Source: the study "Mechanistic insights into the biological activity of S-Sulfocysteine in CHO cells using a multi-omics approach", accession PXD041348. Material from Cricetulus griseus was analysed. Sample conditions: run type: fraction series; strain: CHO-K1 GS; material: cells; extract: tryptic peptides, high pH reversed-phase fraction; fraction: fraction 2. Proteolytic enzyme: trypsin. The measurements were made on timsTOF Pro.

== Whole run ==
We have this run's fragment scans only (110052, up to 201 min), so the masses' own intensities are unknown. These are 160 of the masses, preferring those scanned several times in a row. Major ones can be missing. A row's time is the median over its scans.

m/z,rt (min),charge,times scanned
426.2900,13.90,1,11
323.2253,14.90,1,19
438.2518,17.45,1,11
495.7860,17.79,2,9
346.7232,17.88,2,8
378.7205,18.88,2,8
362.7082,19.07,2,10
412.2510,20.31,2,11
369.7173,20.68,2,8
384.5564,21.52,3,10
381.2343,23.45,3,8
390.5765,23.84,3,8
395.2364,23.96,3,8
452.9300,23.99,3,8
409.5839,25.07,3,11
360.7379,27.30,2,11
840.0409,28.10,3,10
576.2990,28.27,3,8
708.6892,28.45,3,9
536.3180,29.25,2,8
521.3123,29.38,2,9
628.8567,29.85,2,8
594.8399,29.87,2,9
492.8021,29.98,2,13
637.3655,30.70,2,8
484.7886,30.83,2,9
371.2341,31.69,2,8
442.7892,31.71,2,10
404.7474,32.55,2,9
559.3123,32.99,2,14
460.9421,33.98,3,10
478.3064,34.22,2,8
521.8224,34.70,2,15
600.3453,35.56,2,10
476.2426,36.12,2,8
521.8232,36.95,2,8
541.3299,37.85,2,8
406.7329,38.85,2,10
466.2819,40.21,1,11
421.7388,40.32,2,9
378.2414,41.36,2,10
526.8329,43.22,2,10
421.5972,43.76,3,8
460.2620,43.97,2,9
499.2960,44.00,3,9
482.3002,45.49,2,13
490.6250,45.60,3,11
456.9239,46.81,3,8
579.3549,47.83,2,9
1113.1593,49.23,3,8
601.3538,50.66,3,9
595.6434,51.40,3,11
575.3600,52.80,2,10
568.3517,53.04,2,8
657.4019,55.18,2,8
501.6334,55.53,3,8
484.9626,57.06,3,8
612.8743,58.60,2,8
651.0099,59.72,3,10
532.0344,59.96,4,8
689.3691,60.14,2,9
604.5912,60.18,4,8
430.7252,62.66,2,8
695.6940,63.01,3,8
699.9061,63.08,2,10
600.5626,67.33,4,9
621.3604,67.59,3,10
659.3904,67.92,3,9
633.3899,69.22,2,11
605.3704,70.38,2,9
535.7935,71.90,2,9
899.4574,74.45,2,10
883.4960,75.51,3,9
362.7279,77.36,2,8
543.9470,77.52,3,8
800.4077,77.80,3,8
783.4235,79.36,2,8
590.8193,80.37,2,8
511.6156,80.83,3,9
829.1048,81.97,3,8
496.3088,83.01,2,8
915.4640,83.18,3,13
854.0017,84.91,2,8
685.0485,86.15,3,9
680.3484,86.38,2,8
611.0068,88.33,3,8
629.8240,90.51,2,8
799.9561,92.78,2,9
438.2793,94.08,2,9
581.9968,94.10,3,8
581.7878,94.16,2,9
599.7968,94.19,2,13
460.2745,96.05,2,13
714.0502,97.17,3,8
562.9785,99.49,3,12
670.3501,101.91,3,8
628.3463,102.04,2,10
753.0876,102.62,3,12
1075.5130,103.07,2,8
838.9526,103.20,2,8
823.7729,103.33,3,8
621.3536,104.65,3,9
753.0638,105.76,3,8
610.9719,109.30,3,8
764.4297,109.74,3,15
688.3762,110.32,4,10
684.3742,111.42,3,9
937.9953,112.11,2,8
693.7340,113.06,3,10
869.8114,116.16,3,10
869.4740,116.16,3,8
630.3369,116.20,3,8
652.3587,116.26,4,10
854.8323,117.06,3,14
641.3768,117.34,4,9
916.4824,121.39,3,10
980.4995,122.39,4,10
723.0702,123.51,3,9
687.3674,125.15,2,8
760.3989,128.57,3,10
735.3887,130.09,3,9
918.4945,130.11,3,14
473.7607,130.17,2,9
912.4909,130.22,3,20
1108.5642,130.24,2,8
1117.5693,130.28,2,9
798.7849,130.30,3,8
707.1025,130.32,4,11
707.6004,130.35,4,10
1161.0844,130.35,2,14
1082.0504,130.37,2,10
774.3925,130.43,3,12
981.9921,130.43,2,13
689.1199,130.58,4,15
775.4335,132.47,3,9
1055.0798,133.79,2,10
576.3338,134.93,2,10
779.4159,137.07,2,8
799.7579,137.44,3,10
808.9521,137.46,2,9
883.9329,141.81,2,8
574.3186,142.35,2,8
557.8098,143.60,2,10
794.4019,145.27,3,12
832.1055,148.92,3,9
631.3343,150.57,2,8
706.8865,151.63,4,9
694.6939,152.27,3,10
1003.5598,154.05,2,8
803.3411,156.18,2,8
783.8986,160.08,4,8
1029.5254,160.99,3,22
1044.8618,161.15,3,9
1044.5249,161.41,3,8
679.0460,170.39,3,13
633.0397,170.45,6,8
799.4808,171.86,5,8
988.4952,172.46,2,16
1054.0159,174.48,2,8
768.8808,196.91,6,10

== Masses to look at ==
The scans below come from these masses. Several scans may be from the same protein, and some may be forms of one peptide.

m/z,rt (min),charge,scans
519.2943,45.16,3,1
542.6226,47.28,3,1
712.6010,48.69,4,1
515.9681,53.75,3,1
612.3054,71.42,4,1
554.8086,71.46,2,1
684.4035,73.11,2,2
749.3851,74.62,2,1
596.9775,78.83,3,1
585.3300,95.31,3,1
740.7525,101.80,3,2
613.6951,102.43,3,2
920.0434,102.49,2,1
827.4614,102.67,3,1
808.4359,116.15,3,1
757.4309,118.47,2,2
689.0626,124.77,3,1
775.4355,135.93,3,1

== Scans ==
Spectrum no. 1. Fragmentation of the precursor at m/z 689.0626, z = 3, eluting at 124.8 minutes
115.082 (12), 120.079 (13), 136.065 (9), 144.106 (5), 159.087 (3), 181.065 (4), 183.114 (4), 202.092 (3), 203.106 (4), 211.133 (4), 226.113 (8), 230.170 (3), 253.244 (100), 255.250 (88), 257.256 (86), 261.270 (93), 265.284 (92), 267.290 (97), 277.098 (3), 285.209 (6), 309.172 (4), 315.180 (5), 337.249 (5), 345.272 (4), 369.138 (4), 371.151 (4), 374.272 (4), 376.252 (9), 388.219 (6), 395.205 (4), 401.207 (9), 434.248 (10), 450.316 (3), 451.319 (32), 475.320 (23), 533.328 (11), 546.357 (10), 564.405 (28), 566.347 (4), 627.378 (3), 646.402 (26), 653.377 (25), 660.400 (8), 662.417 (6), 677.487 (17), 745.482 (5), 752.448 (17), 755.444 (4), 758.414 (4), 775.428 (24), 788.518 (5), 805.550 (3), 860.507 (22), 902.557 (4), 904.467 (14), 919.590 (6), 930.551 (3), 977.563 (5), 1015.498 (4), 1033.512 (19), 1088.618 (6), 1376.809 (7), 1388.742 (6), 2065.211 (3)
Peaks accounted for:
451.319	y1
533.328	b2
566.347	y2
646.402	b3
653.377	y3
745.482	b4
752.448	y4
758.414	y11-NH3 2+
860.507	b5
977.563	y6
1088.618	b7
Candidates, best first:
1) (tmtpro)-EVLVDIDPQVSDK(tmtpro) - 0.90
Protein: Protein arginine methyltransferase NDUFAF7 (Ndufaf7, A0A9J7GFV5)

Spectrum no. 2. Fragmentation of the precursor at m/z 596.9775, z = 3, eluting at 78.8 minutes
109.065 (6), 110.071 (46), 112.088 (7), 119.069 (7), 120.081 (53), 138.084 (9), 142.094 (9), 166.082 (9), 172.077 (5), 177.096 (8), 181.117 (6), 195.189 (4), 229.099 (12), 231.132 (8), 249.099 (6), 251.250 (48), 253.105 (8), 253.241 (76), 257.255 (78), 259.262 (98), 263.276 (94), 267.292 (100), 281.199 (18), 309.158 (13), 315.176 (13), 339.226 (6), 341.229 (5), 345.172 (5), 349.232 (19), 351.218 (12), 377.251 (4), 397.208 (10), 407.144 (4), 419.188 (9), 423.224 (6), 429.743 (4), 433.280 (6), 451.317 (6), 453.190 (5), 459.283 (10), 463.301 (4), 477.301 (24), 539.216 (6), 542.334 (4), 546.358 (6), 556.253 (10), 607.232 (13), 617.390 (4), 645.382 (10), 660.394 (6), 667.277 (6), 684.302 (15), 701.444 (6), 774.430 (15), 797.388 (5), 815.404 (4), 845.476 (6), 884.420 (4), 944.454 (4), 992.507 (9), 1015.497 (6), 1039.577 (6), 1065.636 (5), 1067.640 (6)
Peaks accounted for:
110.071	imm. H
112.088	imm. R-NH3
120.081	imm. F
419.188	y3
459.283	b2-H2O
477.301	b2
539.216	y4-NH3
546.358	a3
556.253	y4
617.390	a4
645.382	b4
667.277	y5-NH3
684.302	y5
774.430	b5
797.388	y6
845.476	b6
944.454	y7
1015.497	y8
Candidates, best first:
1) (tmtpro)-ATPAEAFIQHDER - 0.99
Protein: Protein arginine methyltransferase NDUFAF7 (Ndufaf7, A0A9J7GFV5)

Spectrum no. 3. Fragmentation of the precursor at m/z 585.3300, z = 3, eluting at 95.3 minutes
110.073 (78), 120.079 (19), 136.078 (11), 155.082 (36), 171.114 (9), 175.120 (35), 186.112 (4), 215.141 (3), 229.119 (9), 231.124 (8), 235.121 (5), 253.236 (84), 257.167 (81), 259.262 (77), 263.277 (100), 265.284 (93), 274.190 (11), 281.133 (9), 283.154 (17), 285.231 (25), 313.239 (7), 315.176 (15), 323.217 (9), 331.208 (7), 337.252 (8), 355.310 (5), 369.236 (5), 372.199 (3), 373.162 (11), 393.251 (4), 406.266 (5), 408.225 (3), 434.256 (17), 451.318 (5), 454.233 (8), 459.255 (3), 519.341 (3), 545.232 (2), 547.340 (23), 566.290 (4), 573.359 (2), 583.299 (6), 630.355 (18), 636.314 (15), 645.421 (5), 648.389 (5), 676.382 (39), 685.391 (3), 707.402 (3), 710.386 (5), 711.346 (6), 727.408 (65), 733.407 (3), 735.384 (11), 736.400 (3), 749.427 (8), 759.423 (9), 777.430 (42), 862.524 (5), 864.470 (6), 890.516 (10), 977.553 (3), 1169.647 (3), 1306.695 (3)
Peaks accounted for:
110.073	imm. H
175.120	y1
274.190	y2
406.266	a1
434.256	b1
519.341	a2
547.340	b2
630.355	y6
648.389	a3
676.382	b3
710.386	y7-NH3
727.408	y7
759.423	b4-H2O
777.430	b4
862.524	a5
864.470	y8
890.516	b5
977.553	y9
Candidates, best first:
1) (tmtpro)-ELETLHPGLADVR - 0.99
Protein: Molybdopterin synthase sulfur carrier subunit (Mocs2, A0A8C2QMN9)

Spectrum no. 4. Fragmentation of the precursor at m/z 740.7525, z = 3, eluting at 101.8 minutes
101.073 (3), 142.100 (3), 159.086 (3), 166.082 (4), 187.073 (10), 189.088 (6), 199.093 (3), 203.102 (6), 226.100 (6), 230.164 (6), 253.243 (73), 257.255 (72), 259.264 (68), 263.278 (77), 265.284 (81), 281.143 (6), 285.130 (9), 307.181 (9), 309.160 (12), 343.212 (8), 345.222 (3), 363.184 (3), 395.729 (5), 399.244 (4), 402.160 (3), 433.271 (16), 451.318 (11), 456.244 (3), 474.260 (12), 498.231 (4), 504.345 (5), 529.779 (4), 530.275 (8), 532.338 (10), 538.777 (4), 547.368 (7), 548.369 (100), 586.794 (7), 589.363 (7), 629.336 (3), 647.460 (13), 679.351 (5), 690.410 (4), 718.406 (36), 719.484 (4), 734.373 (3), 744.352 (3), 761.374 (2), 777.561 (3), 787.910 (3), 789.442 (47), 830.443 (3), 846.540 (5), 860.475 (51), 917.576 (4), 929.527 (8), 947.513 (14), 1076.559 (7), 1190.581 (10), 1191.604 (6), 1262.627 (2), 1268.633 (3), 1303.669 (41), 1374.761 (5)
Peaks accounted for:
402.160	int ASEN
433.271	b1
451.318	y1
504.345	a2
532.338	b2
548.369	y2
589.363	b3
690.410	a4
718.406	b4
789.442	b5
846.540	y5
860.475	b6
917.576	y6
947.513	b7
1076.559	b8
1190.581	b9
1303.669	b10
Candidates, best first:
1) (tmtpro)-QVGEAASENLAQAVPK(tmtpro) - 0.99
Protein: ATP-dependent RNA helicase (Ddx24, A0A8C2LMX8)

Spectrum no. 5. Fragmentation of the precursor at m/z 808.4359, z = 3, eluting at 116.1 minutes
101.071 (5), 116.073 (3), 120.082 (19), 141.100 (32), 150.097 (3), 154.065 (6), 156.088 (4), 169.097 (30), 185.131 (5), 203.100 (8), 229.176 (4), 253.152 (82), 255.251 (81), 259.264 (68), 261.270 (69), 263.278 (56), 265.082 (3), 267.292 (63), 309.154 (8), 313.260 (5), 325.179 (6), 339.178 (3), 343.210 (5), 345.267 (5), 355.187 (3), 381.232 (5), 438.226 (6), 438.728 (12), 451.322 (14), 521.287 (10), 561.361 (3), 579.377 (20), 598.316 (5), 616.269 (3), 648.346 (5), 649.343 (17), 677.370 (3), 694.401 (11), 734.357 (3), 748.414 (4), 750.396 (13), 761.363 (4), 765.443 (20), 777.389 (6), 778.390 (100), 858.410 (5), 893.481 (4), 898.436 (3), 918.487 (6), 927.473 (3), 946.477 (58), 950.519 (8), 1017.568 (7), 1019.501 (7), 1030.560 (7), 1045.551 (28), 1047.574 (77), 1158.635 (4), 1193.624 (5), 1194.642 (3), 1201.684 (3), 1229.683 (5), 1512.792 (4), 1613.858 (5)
Peaks accounted for:
101.071	imm. Q
120.082	imm. F
451.322	y1
521.287	b2
579.377	y2
649.343	b3
677.370	y3-NH3
694.401	y3
748.414	y4-NH3
750.396	a4
761.363	b4-NH3
765.443	y4
778.390	b4
858.410	b5-NH3
918.487	a6
946.477	b6
950.519	y6
1030.560	y7-NH3
1045.551	b7
1047.574	y7
1158.635	b8
1194.642	y8
1229.683	b9
1512.792	b12-H2O
Candidates, best first:
1) (tmtpro)-TDQEPAVLAFPGQADQK(tmtpro) - 0.99
Protein: Alstrom syndrome protein 1 isoform X1 (Alms1, A0A9J7H8Q2)

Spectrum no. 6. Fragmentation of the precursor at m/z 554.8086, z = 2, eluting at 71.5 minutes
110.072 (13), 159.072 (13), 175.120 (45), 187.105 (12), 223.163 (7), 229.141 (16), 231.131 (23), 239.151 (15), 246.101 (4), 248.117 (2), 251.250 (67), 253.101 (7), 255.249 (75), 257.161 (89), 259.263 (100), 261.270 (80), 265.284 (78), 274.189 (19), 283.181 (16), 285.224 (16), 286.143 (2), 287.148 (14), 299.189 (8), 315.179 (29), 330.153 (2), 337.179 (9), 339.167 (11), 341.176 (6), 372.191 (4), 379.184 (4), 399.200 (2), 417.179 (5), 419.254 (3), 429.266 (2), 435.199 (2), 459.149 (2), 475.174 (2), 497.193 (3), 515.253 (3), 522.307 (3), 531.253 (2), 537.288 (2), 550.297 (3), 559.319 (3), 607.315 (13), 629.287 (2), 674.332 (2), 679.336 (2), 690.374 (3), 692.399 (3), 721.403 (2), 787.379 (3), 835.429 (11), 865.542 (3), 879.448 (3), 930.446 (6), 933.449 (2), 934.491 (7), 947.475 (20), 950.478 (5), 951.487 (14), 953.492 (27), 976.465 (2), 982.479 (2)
Peaks accounted for:
175.120	y1
257.161	y2-NH3
274.189	y2
372.191	y3-NH3
417.179	int MGID
419.254	b1
522.307	a2
550.297	b2
559.319	y5
607.315	b3
690.374	y6
835.429	b5
934.491	b6
Candidates, best first:
1) (tmtpro)-NMGIDVR - 0.95
Protein: Protein arginine methyltransferase NDUFAF7 (Ndufaf7, A0A9J7GFV5)

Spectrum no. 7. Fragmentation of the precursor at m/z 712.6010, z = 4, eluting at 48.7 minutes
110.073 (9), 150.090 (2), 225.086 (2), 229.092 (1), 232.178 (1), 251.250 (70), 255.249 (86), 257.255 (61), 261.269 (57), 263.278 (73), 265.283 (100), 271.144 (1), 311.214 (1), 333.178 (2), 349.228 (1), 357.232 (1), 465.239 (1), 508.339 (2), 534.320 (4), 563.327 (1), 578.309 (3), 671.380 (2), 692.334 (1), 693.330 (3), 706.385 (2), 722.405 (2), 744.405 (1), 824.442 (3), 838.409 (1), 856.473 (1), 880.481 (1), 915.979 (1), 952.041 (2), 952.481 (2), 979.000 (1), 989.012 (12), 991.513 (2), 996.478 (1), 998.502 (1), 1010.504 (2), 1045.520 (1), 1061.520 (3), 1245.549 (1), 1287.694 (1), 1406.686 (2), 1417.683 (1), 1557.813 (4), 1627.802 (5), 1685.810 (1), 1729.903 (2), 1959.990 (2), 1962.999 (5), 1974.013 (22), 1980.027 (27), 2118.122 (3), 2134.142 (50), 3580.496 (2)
Peaks accounted for:
110.073	imm. H
465.239	b8 2+
534.320	b3
671.380	b4
1417.683	b12
1627.802	y12-H2O
Candidates, best first:
1) (tmtpro)-ATGHSGGGC(cam)ISQGQSYDTDK(tmtpro)GR - 0.60
Protein: protein-ribulosamine 3-kinase (Fn3krp, G3I453), if the peptide is right

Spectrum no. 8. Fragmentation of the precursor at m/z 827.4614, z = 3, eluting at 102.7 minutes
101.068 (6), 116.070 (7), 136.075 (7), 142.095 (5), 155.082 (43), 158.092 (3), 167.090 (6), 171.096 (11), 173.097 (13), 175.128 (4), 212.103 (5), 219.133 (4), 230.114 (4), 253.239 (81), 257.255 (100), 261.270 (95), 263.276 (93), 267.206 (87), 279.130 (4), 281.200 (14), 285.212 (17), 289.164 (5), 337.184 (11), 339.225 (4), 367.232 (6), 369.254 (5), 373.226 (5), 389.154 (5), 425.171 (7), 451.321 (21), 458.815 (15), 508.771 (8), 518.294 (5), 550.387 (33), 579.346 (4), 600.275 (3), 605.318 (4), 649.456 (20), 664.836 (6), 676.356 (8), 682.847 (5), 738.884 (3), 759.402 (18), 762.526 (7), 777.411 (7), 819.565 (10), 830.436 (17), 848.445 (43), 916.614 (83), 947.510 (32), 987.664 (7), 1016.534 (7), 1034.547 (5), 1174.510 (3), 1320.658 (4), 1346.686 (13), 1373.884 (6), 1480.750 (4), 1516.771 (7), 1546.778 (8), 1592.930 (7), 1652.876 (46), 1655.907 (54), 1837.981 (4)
Peaks accounted for:
367.232	int PGLV
451.321	y1
458.815	y6 2+
550.387	y2
605.318	b3
649.456	y3
676.356	b4
759.402	b5-H2O
777.411	b5
819.565	y5
830.436	b6-H2O
848.445	b6
916.614	y6
947.510	b7
987.664	y7
1016.534	b8-H2O
1034.547	b8
1346.686	b11-H2O
1546.778	b13-H2O
Candidates, best first:
1) (tmtpro)-GDQATAVSTQTEAPGLVVK(tmtpro) - 0.99
Protein: Protein dopey-2 (I79_015758, G3HXN0)

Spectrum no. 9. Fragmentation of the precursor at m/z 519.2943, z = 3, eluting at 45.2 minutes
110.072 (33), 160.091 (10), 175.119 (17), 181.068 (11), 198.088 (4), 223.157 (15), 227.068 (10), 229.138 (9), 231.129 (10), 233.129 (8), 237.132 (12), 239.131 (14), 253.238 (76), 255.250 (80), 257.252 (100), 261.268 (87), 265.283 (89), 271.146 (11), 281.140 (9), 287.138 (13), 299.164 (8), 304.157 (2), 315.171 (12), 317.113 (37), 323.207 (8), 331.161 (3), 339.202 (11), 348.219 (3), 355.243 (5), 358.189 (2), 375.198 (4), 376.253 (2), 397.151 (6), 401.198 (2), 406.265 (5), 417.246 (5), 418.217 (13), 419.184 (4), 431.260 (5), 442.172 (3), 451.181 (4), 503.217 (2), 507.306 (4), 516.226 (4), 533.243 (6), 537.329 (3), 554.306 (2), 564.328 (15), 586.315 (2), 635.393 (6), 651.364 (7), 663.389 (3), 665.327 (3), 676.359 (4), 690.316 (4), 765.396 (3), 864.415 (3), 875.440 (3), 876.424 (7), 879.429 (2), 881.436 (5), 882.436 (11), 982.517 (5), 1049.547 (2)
Peaks accounted for:
110.072	imm. H
175.119	y1
287.138	y2-NH3
304.157	y2
406.265	b1
417.246	y3
507.306	b2
554.306	y4
564.328	b3
651.364	y5
663.389	b4
765.396	y6
875.440	y7-H2O
876.424	y7-NH3
1049.547	y9
Candidates, best first:
1) (tmtpro)-TTGVQNPHIER - 0.90
Protein: Dual specificity mitogen-activated protein kinase kinase 4 (Map2k4, A0A9J7GHB3)

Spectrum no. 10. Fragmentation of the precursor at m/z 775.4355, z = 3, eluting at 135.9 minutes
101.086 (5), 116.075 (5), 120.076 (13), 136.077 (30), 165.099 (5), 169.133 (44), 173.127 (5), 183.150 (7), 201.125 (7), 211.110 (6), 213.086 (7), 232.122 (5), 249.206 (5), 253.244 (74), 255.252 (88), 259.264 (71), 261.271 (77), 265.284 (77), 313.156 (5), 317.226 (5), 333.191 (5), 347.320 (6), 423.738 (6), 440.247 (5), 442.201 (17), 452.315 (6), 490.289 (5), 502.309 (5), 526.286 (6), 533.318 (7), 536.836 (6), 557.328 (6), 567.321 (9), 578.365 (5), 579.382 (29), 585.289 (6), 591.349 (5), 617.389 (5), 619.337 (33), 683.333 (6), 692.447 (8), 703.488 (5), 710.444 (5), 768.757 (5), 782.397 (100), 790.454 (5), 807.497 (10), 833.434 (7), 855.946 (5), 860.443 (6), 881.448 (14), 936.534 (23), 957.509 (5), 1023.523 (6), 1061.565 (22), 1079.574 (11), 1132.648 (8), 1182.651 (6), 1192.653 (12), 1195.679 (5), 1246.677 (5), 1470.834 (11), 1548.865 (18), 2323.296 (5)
Peaks accounted for:
136.077	imm. Y
490.289	b2
579.382	y2
591.349	a3
619.337	b3
782.397	b4
790.454	y4-NH3
807.497	y4
936.534	y5
1061.565	b7-H2O
1079.574	b7
1132.648	y7
1192.653	b8
Candidates, best first:
1) (tmtpro)-NAEYPLSLPVEDIQK(tmtpro) - 0.99
Protein: Protein dopey-2 (I79_015758, G3HXN0)

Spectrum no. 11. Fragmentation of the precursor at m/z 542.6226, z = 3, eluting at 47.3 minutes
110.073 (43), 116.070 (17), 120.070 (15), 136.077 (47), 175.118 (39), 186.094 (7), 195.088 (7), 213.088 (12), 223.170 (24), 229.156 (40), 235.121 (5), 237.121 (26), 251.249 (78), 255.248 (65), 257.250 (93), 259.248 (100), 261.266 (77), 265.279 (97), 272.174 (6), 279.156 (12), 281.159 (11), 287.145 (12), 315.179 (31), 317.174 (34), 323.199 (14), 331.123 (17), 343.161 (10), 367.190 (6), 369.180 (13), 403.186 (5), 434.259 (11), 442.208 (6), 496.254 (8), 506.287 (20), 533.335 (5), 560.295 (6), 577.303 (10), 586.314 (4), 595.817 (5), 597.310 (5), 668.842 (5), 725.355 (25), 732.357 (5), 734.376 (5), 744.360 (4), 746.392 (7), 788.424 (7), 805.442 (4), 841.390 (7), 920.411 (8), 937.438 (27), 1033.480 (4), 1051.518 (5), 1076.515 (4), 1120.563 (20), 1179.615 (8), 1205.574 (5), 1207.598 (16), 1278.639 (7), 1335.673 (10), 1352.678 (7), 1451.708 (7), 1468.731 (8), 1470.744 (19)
Peaks accounted for:
136.077	imm. Y
175.118	y1
315.179	y3-H2O
434.259	b1
496.254	y4
533.335	b2
725.355	y6
920.411	y8-NH3
937.438	y8
1076.515	y9-NH3
Candidates, best first:
1) (tmtpro)-EVRPDTQYTGR - 0.70
Protein: 18S rRNA (guanine-N(7))-methyltransferase (I79_007244, G3HA07), if the peptide is right
Likely also present: (tmtpro)-SRQEWESAGQQAPHPR, 4+, precursor 542.78. Ions: y2 272.174, y4 506.287, b7 1207.598, b8 1278.639, b9 1335.673

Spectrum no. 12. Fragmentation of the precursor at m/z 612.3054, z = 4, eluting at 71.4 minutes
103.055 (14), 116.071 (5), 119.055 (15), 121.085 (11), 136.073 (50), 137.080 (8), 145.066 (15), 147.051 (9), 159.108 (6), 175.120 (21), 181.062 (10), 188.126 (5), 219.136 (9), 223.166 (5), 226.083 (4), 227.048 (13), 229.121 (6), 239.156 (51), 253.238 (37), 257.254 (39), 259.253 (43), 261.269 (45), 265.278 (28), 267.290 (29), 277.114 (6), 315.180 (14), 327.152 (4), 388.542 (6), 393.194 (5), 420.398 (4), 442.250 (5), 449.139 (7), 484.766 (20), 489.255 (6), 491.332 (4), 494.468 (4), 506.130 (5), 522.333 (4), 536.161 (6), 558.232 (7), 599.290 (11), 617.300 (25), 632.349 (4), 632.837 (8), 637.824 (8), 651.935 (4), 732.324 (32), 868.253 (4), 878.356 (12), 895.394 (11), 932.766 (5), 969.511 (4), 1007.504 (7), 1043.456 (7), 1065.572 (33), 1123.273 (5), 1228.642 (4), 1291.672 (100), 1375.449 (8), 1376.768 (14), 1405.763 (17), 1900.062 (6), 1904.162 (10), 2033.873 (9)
Peaks accounted for:
136.073	imm. Y
175.120	y1
484.766	b6 2+
599.290	y5-H2O
617.300	y5
637.824	b9-NH3 2+
732.324	y6
878.356	y7-NH3
895.394	y7
1065.572	b7
1291.672	b9
Candidates, best first:
1) (tmtpro)-RPEHSGPPELFYDQNEAR - 0.90
Protein: 18S rRNA (guanine-N(7))-methyltransferase (I79_007244, G3HA07)

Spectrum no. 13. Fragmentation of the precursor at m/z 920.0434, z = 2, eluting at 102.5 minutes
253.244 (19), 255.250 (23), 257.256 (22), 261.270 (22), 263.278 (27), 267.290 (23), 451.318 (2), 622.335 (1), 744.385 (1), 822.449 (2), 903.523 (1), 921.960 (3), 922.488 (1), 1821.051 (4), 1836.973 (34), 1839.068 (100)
Peaks accounted for:
451.318	y1
622.335	b3
822.449	b5
903.523	b6-H2O
1839.068	precursor
Candidates, best first:
1) (tmtpro)-SETISVPQEIK(tmtpro) - 0.90
Protein: Molybdopterin synthase sulfur carrier subunit (Mocs2, A0A8C2QMN9)

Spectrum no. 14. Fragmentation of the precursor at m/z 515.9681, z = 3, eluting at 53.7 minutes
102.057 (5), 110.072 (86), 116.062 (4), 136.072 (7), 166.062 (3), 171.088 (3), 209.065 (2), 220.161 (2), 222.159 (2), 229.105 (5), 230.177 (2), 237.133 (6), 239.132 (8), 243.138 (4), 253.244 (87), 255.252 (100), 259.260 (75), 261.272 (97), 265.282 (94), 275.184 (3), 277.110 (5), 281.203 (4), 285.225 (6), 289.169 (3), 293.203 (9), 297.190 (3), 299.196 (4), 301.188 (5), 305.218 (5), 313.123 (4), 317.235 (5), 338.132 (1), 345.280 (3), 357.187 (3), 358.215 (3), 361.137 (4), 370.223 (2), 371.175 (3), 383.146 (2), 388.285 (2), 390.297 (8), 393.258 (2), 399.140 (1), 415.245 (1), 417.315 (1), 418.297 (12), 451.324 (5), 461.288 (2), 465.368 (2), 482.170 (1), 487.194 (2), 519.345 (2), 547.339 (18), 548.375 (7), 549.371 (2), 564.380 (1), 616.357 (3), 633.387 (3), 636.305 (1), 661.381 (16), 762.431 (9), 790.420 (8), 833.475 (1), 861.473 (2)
Peaks accounted for:
110.072	imm. H
370.223	y4-NH3 2+
390.297	a1
418.297	b1
451.324	y1
519.345	a2
547.339	b2
548.375	y2
633.387	a3
661.381	b3
762.431	a4
790.420	b4
861.473	b5
Candidates, best first:
1) (tmtpro)-IENEAHPK(tmtpro) - 0.99
Protein: ATP-dependent RNA helicase (Ddx24, A0A8C2LMX8)

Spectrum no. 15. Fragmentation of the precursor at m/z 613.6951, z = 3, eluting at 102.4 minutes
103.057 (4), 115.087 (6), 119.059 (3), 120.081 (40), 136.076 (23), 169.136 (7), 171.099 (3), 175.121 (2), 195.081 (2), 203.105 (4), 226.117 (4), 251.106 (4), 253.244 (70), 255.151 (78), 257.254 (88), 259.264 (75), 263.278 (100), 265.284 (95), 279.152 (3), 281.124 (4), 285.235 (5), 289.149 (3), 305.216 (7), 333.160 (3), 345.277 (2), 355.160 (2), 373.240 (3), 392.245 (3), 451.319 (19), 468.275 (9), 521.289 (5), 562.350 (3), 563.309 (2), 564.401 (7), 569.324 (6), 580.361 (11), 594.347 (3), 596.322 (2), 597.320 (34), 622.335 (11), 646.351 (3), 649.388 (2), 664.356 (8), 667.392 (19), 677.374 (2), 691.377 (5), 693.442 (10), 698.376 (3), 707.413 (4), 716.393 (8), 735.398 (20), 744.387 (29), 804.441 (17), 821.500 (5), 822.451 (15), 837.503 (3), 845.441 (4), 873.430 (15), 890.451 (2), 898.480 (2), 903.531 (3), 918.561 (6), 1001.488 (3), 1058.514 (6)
The same neutral mass as scan 13, in a different charge state and at about the same time. Recurring here: that scan's b3, b5 and y1.
Peaks accounted for:
305.216	cleaved tag
392.245	b1
451.319	y1
521.289	b2
564.401	y2
594.347	a3
622.335	b3
693.442	y3
804.441	b5-H2O
821.500	y4
822.451	b5
918.561	y5
Candidates, best first:
1) (tmtpro)-SETISVPQEIK(tmtpro) - 0.90
Protein: Molybdopterin synthase sulfur carrier subunit (Mocs2, A0A8C2QMN9)
Likely also present: (tmtpro)-YEFEQGLSEK(tmtpro), 3+, precursor 613.33. Ions: y2 580.361, b2 597.320, y3 667.392, b3 744.387, y5 837.503, b4 873.430, b5 1001.488, b6 1058.514

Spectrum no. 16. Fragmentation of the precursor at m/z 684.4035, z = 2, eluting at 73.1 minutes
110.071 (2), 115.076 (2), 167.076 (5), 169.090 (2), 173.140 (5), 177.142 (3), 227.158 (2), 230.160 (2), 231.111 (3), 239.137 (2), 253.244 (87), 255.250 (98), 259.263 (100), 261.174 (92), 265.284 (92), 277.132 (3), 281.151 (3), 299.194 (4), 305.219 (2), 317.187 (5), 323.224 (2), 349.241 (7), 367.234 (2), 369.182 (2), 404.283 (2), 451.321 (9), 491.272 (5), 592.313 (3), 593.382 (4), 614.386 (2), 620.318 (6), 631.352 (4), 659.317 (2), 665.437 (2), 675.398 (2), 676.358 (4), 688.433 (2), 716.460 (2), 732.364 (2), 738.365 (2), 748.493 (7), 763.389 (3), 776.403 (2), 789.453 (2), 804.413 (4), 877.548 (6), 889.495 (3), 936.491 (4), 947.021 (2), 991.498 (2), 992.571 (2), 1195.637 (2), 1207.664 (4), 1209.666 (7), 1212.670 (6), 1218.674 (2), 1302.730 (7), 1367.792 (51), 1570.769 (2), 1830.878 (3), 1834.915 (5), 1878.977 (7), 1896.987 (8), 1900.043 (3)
Peaks accounted for:
451.321	y1
491.272	b2
620.318	b3
675.398	precursor-H2O 2+
748.493	y4
804.413	b5
877.548	y5
992.571	y6
Candidates, best first:
1) (tmtpro)-ADEPSLK(tmtpro) - 0.90
Protein: Protein arginine methyltransferase NDUFAF7 (Ndufaf7, A0A9J7GFV5)

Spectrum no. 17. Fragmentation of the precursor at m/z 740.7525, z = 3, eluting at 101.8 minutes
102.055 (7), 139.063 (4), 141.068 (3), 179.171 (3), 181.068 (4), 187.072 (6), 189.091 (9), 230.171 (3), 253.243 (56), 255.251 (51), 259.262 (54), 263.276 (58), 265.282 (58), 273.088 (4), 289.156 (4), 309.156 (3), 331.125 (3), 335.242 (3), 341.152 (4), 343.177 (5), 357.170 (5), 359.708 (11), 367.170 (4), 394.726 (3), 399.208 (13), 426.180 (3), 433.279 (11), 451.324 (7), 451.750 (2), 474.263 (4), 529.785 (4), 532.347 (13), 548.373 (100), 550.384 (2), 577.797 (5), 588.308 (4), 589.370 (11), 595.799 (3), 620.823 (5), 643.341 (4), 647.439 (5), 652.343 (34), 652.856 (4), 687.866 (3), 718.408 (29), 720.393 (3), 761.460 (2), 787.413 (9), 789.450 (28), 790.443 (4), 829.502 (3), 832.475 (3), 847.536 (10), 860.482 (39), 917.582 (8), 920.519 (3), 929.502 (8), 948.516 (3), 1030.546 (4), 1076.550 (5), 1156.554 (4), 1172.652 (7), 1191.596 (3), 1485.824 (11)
The same precursor as scan 4 and at about the same time. Recurring here: scan 4's b3, b4, b5, b6, b8, y1, y2 and y6.
Peaks accounted for:
102.055	imm. E
331.125	int SEN
433.279	b1
451.324	y1
532.347	b2
548.373	y2
589.370	b3
647.439	y3
718.408	b4
789.450	b5
829.502	y5-NH3
860.482	b6
917.582	y6
929.502	b7-H2O
1076.550	b8
1485.824	y12-NH3
Candidates, best first:
1) (tmtpro)-QVGEAASENLAQAVPK(tmtpro) - 0.99
Protein: ATP-dependent RNA helicase (Ddx24, A0A8C2LMX8)

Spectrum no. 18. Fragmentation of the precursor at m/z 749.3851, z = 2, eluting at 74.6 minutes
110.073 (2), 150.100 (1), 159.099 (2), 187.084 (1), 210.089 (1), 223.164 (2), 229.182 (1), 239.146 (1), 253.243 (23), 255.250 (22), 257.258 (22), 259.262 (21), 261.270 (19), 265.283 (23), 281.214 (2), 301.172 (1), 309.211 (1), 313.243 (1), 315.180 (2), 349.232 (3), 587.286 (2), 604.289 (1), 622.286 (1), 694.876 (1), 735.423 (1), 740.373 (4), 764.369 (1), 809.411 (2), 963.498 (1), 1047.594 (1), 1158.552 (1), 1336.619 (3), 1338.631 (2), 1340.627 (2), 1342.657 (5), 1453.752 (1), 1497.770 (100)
Peaks accounted for:
604.289	y5-H2O
622.286	y5
740.373	precursor-H2O 2+
963.498	b7
1497.770	precursor
Candidates, best first:
1) (tmtpro)-NGESALSC(cam)LSR - 0.60
Protein: ATP-dependent RNA helicase (Ddx24, A0A8C2LMX8), if the peptide is right

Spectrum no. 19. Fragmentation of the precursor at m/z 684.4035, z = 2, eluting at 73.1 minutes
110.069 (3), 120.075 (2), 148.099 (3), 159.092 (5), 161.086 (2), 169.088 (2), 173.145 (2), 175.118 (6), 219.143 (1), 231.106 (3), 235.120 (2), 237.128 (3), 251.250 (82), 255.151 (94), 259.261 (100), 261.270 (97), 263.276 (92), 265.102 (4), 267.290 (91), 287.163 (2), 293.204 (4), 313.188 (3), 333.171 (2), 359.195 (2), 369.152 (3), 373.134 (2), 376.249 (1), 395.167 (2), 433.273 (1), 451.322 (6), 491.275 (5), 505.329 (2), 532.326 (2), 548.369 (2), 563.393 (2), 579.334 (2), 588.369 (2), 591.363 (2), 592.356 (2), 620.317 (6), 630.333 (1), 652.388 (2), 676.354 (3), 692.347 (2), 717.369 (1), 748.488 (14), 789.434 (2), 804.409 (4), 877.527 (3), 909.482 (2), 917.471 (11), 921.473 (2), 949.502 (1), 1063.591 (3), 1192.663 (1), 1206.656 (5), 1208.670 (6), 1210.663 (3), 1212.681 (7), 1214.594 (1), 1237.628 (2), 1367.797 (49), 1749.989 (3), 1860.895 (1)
Same precursor as scan 16 and at about the same time. Recurring here: scan 16's b2, b3, b5, y1 and y4.
Peaks accounted for:
376.249	b1
451.322	y1
491.275	b2
620.317	b3
717.369	b4
748.488	y4
804.409	b5
877.527	y5
1367.797	precursor
Candidates, best first:
1) (tmtpro)-ADEPSLK(tmtpro) - 0.90
Protein: Protein arginine methyltransferase NDUFAF7 (Ndufaf7, A0A9J7GFV5)

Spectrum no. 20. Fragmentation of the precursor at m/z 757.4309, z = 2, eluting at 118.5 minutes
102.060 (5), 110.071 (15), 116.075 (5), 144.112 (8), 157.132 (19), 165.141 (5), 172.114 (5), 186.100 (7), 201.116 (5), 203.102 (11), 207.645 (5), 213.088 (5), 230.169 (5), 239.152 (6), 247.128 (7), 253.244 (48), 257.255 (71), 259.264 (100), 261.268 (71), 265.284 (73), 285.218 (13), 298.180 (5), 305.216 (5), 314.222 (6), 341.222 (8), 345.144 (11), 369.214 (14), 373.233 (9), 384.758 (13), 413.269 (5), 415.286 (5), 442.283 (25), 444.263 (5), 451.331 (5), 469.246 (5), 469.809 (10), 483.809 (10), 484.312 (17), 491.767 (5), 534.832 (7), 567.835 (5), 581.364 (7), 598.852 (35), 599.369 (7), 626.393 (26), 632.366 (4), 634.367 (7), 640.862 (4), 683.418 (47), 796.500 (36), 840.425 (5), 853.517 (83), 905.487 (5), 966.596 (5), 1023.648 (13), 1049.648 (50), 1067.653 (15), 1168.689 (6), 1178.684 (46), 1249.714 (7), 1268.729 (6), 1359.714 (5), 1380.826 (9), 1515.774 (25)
Peaks accounted for: no assignments
Candidates, best first: unknown

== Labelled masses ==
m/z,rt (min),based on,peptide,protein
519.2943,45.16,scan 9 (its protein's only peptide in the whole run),(tmtpro)-TTGVQNPHIER,Map2k4 (rests on one peptide)
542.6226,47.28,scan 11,(tmtpro)-EVRPDTQYTGR (uncertain),"18S rRNA (guanine-N(7))-methyltransferase (G3HA07), if the peptide is right"
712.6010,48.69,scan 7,(tmtpro)-ATGHSGGGC(cam)ISQGQSYDTDK(tmtpro)GR (uncertain),"Fn3krp, if the peptide is right"
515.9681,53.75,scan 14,(tmtpro)-IENEAHPK(tmtpro),Ddx24
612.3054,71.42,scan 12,(tmtpro)-RPEHSGPPELFYDQNEAR,18S rRNA (guanine-N(7))-methyltransferase (G3HA07)
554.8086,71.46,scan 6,(tmtpro)-NMGIDVR,Ndufaf7
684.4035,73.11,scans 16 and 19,(tmtpro)-ADEPSLK(tmtpro),Ndufaf7
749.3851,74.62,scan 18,(tmtpro)-NGESALSC(cam)LSR (uncertain),"Ddx24, if the peptide is right"
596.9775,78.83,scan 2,(tmtpro)-ATPAEAFIQHDER,Ndufaf7
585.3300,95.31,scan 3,(tmtpro)-ELETLHPGLADVR,Mocs2
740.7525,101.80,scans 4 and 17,(tmtpro)-QVGEAASENLAQAVPK(tmtpro),Ddx24
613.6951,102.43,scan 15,(tmtpro)-SETISVPQEIK(tmtpro),Mocs2
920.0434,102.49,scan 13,(tmtpro)-SETISVPQEIK(tmtpro),Mocs2
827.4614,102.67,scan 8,(tmtpro)-GDQATAVSTQTEAPGLVVK(tmtpro),Protein dopey-2 (G3HXN0)
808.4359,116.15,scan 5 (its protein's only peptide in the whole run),(tmtpro)-TDQEPAVLAFPGQADQK(tmtpro),Alms1 (rests on one peptide)
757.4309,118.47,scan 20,unknown,-
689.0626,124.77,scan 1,(tmtpro)-EVLVDIDPQVSDK(tmtpro),Ndufaf7
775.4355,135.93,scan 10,(tmtpro)-NAEYPLSLPVEDIQK(tmtpro),Protein dopey-2 (G3HXN0)

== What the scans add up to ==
- Scans 1, 2, 6, 16 and 19: 4 peptides of Protein arginine methyltransferase NDUFAF7 (Ndufaf7, A0A9J7GFV5). These scans cover residues 254-266, 275-287, 381-387 and 395-401 of its 460 residues.
- Scans 3, 13 and 15: 2 peptides of Molybdopterin synthase sulfur carrier subunit (Mocs2, A0A8C2QMN9). These scans cover residues 23-33 and 40-52 of its 88 residues.
- Scans 4, 14 and 17: 2 peptides of ATP-dependent RNA helicase (Ddx24, A0A8C2LMX8). These scans cover residues 177-192 and 343-350 of its 889 residues. Scan 18 may belong here too.
- Scans 8 and 10: 2 peptides of Protein dopey-2 (I79_015758, G3HXN0). These scans cover residues 2334-2348 and 2577-2595 of its 2882 residues.